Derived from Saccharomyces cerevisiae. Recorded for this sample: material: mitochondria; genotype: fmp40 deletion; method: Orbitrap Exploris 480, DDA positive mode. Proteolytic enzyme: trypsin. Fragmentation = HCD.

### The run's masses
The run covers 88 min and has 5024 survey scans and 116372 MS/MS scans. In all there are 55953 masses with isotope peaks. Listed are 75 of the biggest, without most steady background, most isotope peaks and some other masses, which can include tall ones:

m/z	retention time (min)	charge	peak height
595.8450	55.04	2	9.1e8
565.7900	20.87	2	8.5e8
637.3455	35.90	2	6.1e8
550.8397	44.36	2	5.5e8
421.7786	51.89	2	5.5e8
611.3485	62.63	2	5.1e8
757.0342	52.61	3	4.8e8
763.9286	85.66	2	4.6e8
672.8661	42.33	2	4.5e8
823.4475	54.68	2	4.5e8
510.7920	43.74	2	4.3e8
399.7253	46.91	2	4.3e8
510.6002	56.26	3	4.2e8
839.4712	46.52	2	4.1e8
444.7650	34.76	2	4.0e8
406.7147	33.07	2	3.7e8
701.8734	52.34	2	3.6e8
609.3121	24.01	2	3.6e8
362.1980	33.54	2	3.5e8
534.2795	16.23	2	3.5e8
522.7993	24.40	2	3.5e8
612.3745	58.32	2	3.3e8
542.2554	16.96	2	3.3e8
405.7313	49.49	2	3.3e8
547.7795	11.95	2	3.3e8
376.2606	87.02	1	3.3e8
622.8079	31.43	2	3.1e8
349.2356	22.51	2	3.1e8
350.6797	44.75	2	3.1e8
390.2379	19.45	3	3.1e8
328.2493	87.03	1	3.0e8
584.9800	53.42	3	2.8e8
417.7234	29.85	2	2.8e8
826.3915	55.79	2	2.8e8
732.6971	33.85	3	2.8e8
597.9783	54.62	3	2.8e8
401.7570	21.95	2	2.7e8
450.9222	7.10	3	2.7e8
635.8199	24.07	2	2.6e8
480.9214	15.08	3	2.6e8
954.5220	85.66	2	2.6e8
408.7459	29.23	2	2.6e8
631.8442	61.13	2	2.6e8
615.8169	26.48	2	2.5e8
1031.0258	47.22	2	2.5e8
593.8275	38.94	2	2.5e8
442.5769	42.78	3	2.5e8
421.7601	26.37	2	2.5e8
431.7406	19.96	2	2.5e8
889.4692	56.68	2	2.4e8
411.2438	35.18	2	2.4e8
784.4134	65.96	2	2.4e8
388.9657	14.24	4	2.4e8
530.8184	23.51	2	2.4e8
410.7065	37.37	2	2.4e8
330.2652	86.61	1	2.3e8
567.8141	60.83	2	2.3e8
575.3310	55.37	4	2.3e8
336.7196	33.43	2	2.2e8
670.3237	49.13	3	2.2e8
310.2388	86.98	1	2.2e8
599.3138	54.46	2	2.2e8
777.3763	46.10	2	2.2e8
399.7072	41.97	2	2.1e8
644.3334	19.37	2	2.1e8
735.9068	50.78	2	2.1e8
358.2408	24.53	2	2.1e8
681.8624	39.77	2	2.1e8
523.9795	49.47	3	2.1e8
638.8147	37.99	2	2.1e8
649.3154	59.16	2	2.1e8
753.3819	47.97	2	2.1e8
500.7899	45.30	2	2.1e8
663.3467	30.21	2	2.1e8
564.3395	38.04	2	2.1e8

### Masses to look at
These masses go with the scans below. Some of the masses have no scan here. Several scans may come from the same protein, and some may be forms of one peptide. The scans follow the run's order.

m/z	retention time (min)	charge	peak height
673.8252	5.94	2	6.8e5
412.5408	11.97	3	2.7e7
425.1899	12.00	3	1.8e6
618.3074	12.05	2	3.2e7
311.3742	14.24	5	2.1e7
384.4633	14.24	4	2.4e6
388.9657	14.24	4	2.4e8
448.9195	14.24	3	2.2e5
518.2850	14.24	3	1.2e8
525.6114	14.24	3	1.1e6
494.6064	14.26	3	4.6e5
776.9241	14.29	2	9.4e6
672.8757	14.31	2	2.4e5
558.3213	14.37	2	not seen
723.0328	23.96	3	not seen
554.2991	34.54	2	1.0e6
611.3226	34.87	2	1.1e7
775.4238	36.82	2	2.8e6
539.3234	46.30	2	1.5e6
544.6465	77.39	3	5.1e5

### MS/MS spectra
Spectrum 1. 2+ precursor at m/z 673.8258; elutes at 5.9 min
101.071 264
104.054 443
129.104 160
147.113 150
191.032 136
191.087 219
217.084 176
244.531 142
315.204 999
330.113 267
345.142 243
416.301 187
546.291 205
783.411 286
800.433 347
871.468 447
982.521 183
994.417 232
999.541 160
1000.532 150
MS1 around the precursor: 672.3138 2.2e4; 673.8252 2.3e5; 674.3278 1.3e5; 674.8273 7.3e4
Peak annotations: 147.113: y1 +K; 315.204: y3 +PA; 800.433: y7; 871.468: y8 +A; 999.541: y9 +Q; 129.104: y1-H2O; 783.411: y7-NH3; 330.113: b3-H2O; 191.087: a2; 217.084: internal SE; 345.142: internal SEQ; 101.071: imm. Q; 104.054: imm. M
Possible identities: {"MSEQAQTQQPAK": "90%"}

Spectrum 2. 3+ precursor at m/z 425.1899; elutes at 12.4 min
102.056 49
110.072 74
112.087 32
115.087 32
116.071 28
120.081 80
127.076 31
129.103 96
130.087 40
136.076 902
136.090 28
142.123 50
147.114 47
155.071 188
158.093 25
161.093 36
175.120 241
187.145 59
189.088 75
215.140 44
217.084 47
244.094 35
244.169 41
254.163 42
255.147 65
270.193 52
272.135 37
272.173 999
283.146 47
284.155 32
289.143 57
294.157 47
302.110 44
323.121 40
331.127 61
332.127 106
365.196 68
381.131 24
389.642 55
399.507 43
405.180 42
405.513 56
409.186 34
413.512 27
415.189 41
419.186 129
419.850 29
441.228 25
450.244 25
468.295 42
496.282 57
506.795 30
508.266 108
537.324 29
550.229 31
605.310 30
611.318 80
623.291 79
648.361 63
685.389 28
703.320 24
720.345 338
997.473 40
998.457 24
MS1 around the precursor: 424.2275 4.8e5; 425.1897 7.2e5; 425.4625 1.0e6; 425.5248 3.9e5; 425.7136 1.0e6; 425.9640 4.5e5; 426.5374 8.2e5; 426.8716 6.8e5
Peak annotations: -
Possible identities: not identified

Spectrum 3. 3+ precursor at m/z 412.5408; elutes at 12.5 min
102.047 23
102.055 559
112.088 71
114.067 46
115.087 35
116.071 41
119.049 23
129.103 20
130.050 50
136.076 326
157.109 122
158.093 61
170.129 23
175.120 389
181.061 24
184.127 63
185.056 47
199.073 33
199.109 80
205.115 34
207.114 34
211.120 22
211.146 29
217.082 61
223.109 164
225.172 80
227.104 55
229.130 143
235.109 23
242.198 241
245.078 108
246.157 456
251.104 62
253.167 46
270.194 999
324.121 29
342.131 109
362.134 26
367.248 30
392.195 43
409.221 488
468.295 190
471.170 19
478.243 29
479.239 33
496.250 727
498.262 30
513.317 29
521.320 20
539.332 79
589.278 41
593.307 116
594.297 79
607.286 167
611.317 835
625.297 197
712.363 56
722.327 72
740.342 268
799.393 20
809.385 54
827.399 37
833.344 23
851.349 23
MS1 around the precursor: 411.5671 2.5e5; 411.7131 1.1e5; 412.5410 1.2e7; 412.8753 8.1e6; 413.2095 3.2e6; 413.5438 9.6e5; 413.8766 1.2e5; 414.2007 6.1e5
Peak annotations: 175.120: y1 +R; 246.157: y2 +A; 409.221: y3 +Y; 205.115: y3 2+; 496.250: y4 +S; 625.297: y5 +E; 270.194: b2 +RL; 367.248: b3 +P; 184.127: b3 2+; 611.317: b5 +ED; 827.399: b7 +ES; 157.109: y1-H2O; 158.093: y1-NH3; 229.130: y2-NH3; 392.195: y3-NH3; 478.243: y4-H2O; 607.286: y5-H2O; 851.349: y7-H2O; 253.167: b2-NH3; 593.307: b5-H2O; 809.385: b7-H2O; 242.198: a2; 799.393: a7; 199.073: internal ES-H2O; 199.109: internal PE-CO; 207.114: internal YA-CO; 211.146: internal LP; 217.082: internal ES; 223.109: internal SY-CO; 227.104: internal PE; 235.109: internal YA; 245.078: internal ED; 251.104: internal SY; 324.121: internal PED-H2O; 342.131: internal PED; 102.055: imm. E; 112.088: imm. R-NH3; 136.076: imm. Y
Possible identities: {"RLPEDESYAR": "99%"}

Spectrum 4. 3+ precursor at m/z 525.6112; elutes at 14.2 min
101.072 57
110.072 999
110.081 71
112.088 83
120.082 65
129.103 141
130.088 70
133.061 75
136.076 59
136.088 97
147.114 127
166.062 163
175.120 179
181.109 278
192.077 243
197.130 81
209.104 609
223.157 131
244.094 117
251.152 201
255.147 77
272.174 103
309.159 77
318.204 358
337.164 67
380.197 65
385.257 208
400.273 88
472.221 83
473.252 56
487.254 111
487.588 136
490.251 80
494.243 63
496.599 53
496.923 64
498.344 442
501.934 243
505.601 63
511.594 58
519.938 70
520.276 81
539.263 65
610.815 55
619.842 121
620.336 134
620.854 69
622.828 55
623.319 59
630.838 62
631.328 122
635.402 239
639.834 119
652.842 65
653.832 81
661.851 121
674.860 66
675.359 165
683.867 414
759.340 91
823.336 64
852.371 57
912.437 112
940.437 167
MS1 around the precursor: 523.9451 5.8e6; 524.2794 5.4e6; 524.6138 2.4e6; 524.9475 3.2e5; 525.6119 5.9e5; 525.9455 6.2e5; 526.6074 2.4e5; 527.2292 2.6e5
Peak annotations: 175.120: y1 +R; 272.174: y2 +P; 385.257: y3 +L; 498.344: y4 +L; 635.402: y5 +H; 318.204: y5 2+; 619.842: y10 2+; 683.867: y11 2+ +Q; 501.934: y12 3+ +H; 209.104: b2 +AH; 337.164: b3 +Q; 940.437: b8; 255.147: y2-NH3; 674.860: y11-H2O 2+; 675.359: y11-NH3 2+; 181.109: a2; 912.437: a8; 519.938: prec-NH3 3+; 223.157: internal HL-CO; 251.152: internal HL; 101.072: imm. Q; 110.072: imm. H; 112.088: imm. R-NH3; 520.276: prec-NH3 3+ 13C
Possible identities: {"AHQTELTHHLLPR + a sodium ion in place of a proton (+21.982 Da) (site open)": "90%"}

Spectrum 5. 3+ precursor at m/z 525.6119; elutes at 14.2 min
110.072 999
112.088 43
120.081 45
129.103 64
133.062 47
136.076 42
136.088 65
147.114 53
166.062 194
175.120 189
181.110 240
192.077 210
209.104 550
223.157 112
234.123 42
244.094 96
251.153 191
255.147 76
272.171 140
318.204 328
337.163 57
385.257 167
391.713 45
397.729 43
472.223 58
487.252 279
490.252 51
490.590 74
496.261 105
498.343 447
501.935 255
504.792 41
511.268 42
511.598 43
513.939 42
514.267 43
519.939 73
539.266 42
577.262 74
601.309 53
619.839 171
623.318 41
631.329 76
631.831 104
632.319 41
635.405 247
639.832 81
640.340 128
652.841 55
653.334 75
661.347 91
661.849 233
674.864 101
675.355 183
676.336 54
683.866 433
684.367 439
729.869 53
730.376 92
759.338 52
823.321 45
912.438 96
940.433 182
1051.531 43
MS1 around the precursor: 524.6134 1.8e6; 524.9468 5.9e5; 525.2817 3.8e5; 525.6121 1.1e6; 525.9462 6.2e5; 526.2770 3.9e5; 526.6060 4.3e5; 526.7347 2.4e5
Same neutral mass and time as scan 4, whose y2, y3, y4, y5, y5 2+, y10 2+, y11 2+ and y12 3+ are here too. So this is probably the same peptide, although on its own this scan gives no match.
Peak annotations: -
Possible identities: none found

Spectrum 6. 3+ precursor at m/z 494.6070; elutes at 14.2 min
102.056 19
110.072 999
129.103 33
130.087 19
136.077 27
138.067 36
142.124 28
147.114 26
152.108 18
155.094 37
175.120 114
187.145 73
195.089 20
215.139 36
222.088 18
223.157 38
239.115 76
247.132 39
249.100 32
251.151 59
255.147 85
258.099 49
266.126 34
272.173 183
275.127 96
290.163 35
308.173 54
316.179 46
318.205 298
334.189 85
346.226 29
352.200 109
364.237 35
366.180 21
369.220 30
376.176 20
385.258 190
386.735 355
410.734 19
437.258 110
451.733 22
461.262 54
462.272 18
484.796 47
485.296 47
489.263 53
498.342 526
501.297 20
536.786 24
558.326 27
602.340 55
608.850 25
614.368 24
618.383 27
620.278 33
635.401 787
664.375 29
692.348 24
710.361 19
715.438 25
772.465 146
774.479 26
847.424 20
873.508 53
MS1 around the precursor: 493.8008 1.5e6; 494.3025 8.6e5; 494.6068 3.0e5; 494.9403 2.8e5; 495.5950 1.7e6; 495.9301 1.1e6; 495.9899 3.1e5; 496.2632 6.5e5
Against scan 4, this peptide measures about 93.01 Da lighter. The two peak together, so the shorter may have broken off the longer in the ion source. Shared peaks include that scan's y1, y2, y3, y4, y5 and y5 2+.
Peak annotations: 175.120: y1 +R; 272.173: y2 +P; 385.258: y3 +L; 498.342: y4 +L; 635.401: y5 +H; 318.205: y5 2+; 772.465: y6 +H; 386.735: y6 2+; 873.508: y7 +T; 437.258: y7 2+; 558.326: y9 2+ +EL; 608.850: y10 2+ +T; 266.126: b2 +HQ; 255.147: y2-NH3; 484.796: y8-H2O 2+; 249.100: b2-NH3; 187.145: internal LT-CO; 215.139: internal LT; 223.157: internal HL-CO; 239.115: internal TH; 247.132: internal HH-CO; 251.151: internal HL; 275.127: internal HH; 334.189: internal LTH-H2O; 352.200: internal LTH; 364.237: internal HLL; 376.176: internal THH; 489.263: internal LTHH; 501.297: internal HHLL; 102.056: imm. E; 110.072: imm. H; 485.296: y8-H2O 2+ 13C
Possible identities: {"HQTELTHHLLPR": "99%"}

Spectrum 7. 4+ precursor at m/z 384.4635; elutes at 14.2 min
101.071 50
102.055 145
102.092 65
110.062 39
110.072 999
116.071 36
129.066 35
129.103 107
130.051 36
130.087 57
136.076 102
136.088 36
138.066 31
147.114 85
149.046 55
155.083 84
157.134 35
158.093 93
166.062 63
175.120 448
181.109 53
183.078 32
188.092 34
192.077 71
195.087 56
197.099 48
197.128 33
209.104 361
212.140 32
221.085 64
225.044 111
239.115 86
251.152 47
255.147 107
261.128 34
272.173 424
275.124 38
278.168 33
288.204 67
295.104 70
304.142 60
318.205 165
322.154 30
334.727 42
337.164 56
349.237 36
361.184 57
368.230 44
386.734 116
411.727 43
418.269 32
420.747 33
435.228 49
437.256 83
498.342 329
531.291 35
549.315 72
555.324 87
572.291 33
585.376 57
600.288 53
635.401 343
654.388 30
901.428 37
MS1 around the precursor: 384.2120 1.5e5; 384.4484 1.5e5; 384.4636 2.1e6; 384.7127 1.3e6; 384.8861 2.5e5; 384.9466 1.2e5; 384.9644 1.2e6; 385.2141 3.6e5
Relative to scan 4, the neutral mass is about 39.99 Da lighter. Shared peaks include that scan's b2, b3, y1, y2, y4, y5 and y5 2+.
Peak annotations: 175.120: y1 +R; 272.173: y2 +P; 498.342: y4 +LL; 635.401: y5 +H; 318.205: y5 2+; 386.734: y6 2+ +H; 437.256: y7 2+ +T; 549.315: y9 2+ +E(-18.01)L; 209.104: b2 +AH; 337.164: b3 +Q; 275.124: b5 2+ +TE(-18.01); 158.093: y1-NH3; 255.147: y2-NH3; 368.230: y3-NH3; 181.109: a2; 239.115: internal TH; 251.152: internal HL; 101.071: imm. Q; 110.072: imm. H
Possible identities: {"AHQTE(-18.01)LTHHLLPR": "80%", "AHQT(-18.01)ELTHHLLPR": "5%", "something unlisted": "15%"}
The peaks do not settle the modification site.

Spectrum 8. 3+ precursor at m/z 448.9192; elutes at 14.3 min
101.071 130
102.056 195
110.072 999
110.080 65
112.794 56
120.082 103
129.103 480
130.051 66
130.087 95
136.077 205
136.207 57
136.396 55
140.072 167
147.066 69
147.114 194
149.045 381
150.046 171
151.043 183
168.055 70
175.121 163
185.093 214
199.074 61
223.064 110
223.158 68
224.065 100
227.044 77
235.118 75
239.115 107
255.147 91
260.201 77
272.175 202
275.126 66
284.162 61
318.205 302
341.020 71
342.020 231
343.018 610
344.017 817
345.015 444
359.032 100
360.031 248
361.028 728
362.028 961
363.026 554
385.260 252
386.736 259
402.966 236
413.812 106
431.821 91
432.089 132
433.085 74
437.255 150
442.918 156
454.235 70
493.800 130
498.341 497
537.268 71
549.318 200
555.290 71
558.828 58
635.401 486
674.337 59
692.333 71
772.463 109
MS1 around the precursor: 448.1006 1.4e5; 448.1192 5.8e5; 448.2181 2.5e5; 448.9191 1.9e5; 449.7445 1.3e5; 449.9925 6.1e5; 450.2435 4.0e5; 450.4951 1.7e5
Against scan 6, this peptide measures about 137.06 Da lighter. The two peak together, so the shorter may have broken off the longer in the ion source. The peaks in common include scan 6's y2, y3, y4, y5, y5 2+, y6, y6 2+ and y7 2+.
Peak annotations: 175.121: y1 +R; 272.175: y2 +P; 385.260: y3 +L; 498.341: y4 +L; 635.401: y5 +H; 318.205: y5 2+; 772.463: y6 +H; 386.736: y6 2+; 437.255: y7 2+ +T; 493.800: y8 2+ +L; 255.147: y2-NH3; 549.318: y9-H2O 2+; 454.235: b4-H2O; 555.290: b5-H2O; 692.333: b6-H2O; 101.071: a1; 442.918: prec-H2O 3+; 102.056: imm. E; 110.072: imm. H
Possible identities: {"QTELTHHLLPR": "99%"}

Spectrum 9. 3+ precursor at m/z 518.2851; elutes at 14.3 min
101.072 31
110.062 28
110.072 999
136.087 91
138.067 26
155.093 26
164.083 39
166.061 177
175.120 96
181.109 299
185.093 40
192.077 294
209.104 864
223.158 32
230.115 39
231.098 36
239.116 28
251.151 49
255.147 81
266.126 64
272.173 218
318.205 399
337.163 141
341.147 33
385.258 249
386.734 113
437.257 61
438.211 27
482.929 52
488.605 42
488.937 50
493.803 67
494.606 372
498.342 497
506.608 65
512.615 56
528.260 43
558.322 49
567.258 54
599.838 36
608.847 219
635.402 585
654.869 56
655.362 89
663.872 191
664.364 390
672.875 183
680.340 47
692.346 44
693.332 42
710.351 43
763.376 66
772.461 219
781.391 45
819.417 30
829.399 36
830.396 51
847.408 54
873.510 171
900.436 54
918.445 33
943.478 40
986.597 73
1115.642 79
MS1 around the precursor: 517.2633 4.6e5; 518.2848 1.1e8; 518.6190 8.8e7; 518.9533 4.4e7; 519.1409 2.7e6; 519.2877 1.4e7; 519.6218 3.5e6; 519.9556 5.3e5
Compared with scan 4, the neutral mass is about 21.98 Da lighter. Recurring here: scan 4's b2, b3, y1, y2, y3, y4, y5 and y5 2+. Moved by the same mass, divided by the ion's charge: scan 4's b8 to 918.445, y10 2+ to 608.847, y11 2+ to 672.875, y12 3+ to 494.606.
Peak annotations: 175.120: y1 +R; 272.173: y2 +P; 385.258: y3 +L; 498.342: y4 +L; 635.402: y5 +H; 318.205: y5 2+; 772.461: y6 +H; 386.734: y6 2+; 873.510: y7 +T; 437.257: y7 2+; 986.597: y8 +L; 493.803: y8 2+; 1115.642: y9 +E; 558.322: y9 2+; 608.847: y10 2+ +T; 672.875: y11 2+ +Q; 494.606: y12 3+ +H; 209.104: b2 +AH; 337.163: b3 +Q; 438.211: b4 +T; 567.258: b5 +E; 680.340: b6 +L; 781.391: b7 +T; 918.445: b8 +H; 528.260: b9 2+ +H; 255.147: y2-NH3; 599.838: y10-H2O 2+; 663.872: y11-H2O 2+; 664.364: y11-NH3 2+; 763.376: b7-H2O; 900.436: b8-H2O; 181.109: a2; 512.615: prec-NH3 3+; 223.158: internal HL-CO; 230.115: internal QT; 231.098: internal TE; 239.116: internal TH; 251.151: internal HL; 266.126: internal HQ; 101.072: imm. Q; 110.072: imm. H
Possible identities: {"AHQTELTHHLLPR": "99%"}

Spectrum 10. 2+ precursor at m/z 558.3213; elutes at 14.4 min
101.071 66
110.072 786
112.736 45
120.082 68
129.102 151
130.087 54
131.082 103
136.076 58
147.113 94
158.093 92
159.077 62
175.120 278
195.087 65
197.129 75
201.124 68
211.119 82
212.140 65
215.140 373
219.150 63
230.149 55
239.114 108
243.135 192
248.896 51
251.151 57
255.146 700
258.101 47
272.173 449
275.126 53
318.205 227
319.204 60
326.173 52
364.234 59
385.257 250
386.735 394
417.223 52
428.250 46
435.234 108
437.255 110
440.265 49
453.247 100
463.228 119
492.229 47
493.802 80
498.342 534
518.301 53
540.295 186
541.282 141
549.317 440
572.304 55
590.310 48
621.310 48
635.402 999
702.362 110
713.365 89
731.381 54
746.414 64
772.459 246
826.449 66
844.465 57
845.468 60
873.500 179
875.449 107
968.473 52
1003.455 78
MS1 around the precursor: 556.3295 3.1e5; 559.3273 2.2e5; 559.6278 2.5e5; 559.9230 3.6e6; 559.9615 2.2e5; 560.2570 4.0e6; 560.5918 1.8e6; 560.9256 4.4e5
Against scan 8, this peptide measures about 229.11 Da lighter. Shared peaks include that scan's y3, y4, y5, y5 2+, y6, y6 2+, y7 2+ and y8 2+.
Peak annotations: 175.120: y1 +R; 272.173: y2 +P; 385.257: y3 +L; 498.342: y4 +L; 635.402: y5 +H; 318.205: y5 2+; 772.459: y6 +H; 386.735: y6 2+; 873.500: y7 +T; 437.255: y7 2+; 493.802: y8 2+ +L; 243.135: b2 +EL; 731.381: b6; 844.465: b7 +L; 158.093: y1-NH3; 255.146: y2-NH3; 428.250: y7-H2O 2+; 326.173: b3-H2O; 463.228: b4-H2O; 826.449: b7-H2O; 215.140: a2; 549.317: prec-H2O 2+; 211.119: internal TH-CO; 239.114: internal TH; 251.151: internal HL; 275.126: internal HH; 364.234: internal HLL; 110.072: imm. H; 845.468: b7 13C
Possible identities: {"ELTHHLLPR": "99%"}

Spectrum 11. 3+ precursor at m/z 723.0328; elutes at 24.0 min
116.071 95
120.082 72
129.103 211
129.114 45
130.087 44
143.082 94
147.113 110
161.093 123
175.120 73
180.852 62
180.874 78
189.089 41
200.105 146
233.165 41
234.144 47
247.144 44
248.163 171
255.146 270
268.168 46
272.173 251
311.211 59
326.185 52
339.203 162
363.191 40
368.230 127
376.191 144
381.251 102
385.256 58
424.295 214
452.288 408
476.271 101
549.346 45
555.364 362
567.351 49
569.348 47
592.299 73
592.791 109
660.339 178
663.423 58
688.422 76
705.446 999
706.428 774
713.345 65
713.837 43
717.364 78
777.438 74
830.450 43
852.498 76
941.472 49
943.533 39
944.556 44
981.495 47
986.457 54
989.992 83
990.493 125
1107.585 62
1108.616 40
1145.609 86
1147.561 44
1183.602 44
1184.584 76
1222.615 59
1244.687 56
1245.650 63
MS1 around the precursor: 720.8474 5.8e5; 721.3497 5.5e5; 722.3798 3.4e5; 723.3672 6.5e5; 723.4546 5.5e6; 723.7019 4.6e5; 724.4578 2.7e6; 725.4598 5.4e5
Peak annotations: 147.113: y1 +K; 248.163: y2 +T; 363.191: y3 +D; 476.271: y4 +L; 777.438: y7 +STI; 1107.585: y11; 1222.615: y12 +N(+0.98); 941.472: y18 2+; 989.992: y19 2+ +P; 660.339: y19 3+; 189.089: b2 +ST; 129.103: y1-H2O; 130.087: y1-NH3; 116.071: y2-NH3 2+; 981.495: y19-NH3 2+; 161.093: a2; 717.364: prec-NH3 3+; 990.493: y19 2+ 13C
Possible identities: {"STPSKDSNKN(+0.98)GSSVSTILDTK": "85%", "something unlisted": "15%"}

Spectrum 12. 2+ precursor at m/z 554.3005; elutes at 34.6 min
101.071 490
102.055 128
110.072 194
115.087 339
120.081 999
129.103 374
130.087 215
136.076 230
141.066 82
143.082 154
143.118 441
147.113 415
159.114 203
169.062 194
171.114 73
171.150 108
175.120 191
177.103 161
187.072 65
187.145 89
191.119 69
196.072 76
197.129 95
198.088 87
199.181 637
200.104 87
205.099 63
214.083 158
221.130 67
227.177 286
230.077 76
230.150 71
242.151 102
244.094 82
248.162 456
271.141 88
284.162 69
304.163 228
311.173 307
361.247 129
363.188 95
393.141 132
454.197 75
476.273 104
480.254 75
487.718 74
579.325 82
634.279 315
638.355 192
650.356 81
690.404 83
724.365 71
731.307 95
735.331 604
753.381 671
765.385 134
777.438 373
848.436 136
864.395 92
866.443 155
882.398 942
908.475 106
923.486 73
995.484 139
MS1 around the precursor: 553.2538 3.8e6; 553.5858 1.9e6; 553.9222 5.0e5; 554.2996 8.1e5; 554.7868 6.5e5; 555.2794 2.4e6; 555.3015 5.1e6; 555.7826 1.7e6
Relative to scan 11, the neutral mass is about 1059.49 Da lighter. The peaks in common include scan 11's y1, y2, y3, y4 and y7.
Peak annotations: 147.113: y1 +K; 248.162: y2 +T; 363.188: y3 +D; 476.273: y4 +L; 690.404: y6 +TI; 777.438: y7 +S; 129.103: y1-H2O; 130.087: y1-NH3; 230.150: y2-H2O; 214.083: b3-H2O
Possible identities: {"GSSVSTILDTK": "90%"}

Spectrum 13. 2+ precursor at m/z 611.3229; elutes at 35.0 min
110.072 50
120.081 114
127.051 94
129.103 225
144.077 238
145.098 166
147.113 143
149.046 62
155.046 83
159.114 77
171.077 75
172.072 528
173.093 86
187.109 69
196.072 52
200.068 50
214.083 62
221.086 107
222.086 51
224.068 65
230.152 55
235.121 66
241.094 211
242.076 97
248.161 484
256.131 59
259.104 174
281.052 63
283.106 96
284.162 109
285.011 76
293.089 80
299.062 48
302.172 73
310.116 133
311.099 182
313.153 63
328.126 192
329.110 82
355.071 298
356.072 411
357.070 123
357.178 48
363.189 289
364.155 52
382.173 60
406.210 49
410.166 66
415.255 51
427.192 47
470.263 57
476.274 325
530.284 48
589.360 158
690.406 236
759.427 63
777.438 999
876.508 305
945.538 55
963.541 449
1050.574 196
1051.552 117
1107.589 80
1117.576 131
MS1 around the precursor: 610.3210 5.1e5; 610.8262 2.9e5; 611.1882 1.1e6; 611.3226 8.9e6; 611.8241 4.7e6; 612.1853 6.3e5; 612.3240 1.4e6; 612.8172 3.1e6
Against scan 12, the neutral mass is about 114.04 Da heavier. Recurring here: that scan's y1, y2, y3, y4, y6 and y7.
Peak annotations: 147.113: y1 +K; 248.161: y2 +T; 363.189: y3 +D; 476.274: y4 +L; 589.360: y5 +I; 690.406: y6 +T; 777.438: y7 +S; 876.508: y8 +V; 963.541: y9 +S; 1050.574: y10 +S; 1107.589: y11 +G; 172.072: b2 +NG; 259.104: b3 +S; 129.103: y1-H2O; 230.152: y2-H2O; 759.427: y7-H2O; 155.046: b2-NH3; 241.094: b3-H2O; 242.076: b3-NH3; 328.126: b4-H2O; 329.110: b4-NH3; 427.192: b5-H2O; 144.077: a2; 159.114: internal SV-CO; 187.109: internal SV; 284.162: internal STI-H2O; 302.172: internal STI; 415.255: internal STIL
Possible identities: {"NGSSVSTILDTK": "99%"}

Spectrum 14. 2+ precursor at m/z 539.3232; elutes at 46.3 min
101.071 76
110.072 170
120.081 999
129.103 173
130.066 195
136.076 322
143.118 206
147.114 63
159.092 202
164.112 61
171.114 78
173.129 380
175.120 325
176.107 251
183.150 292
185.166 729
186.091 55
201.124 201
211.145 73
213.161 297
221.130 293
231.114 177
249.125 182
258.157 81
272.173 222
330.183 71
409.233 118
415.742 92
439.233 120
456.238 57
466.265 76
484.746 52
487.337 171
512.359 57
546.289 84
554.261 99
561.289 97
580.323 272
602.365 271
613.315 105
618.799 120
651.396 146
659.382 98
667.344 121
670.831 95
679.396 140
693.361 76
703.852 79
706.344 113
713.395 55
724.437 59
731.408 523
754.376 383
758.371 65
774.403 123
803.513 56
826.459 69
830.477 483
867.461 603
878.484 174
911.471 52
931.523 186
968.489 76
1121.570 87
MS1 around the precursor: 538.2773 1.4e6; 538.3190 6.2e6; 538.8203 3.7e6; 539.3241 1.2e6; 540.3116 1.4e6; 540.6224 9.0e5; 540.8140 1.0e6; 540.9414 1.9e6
Peak annotations: -
Possible identities: no confident match

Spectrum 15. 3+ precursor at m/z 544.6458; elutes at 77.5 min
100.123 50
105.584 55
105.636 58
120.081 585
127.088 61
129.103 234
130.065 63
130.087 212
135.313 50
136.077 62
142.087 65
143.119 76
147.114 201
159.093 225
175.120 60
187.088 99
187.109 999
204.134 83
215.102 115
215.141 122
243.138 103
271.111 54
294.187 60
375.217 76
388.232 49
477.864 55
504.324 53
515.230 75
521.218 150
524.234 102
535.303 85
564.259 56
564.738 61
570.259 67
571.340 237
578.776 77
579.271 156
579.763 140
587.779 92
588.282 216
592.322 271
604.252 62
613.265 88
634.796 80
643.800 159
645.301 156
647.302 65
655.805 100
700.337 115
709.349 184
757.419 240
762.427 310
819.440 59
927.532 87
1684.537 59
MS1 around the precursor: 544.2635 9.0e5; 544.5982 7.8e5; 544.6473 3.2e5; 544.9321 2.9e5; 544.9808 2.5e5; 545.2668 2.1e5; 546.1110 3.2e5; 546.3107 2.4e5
Peak annotations: 175.120: y1 +R; 388.232: y4 +GVG; 535.303: y5 +F; 592.322: y6 +G; 762.427: y8 +GI; 375.217: b3 +RAF; 571.340: b5 +PV; 757.419: b6 +W; 927.532: b8 +LG; 120.081: imm. F; 159.093: imm. W
Possible identities: {"RAFPVWLGIGFGVGR": "99%"}

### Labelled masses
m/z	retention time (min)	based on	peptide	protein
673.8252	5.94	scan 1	MSEQAQTQQPAK	MIC10
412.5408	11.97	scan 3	RLPEDESYAR	QCR7
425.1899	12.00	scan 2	unknown	-
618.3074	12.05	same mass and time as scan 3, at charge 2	RLPEDESYAR	QCR7
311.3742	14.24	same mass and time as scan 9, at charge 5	AHQTELTHHLLPR	QCR7
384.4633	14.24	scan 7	AHQTE(-18.01)LTHHLLPR (site uncertain)	QCR7
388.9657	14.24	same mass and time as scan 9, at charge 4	AHQTELTHHLLPR	QCR7
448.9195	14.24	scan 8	QTELTHHLLPR	QCR7
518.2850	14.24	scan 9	AHQTELTHHLLPR	QCR7
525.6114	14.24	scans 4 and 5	AHQTELTHHLLPR plus a sodium ion in place of a proton (+21.982 Da), site not determined	QCR7
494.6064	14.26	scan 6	HQTELTHHLLPR	QCR7
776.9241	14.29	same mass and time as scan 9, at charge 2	AHQTELTHHLLPR	QCR7
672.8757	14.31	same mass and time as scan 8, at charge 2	QTELTHHLLPR	QCR7
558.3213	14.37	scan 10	ELTHHLLPR	QCR7
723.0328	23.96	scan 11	STPSKDSNKN(+0.98)GSSVSTILDTK	MIC10
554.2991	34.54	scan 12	GSSVSTILDTK	MIC10
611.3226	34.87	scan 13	NGSSVSTILDTK	MIC10
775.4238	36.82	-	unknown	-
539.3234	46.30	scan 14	unknown	-
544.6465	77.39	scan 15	RAFPVWLGIGFGVGR	MIC10

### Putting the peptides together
- Scans 1, 11, 12, 13 and 15: 5 peptides of MICOS complex subunit MIC10 (MIC10, Q96VH5). These scans cover residues 1-33 and 63-77 of its 97 residues.
- Scans 3, 4, 6, 7, 8, 9 and 10: 5 peptides of Cytochrome b-c1 complex subunit 7, mitochondrial (QCR7, P00128). These scans cover residues 62-71 and 78-90 of its 127 residues.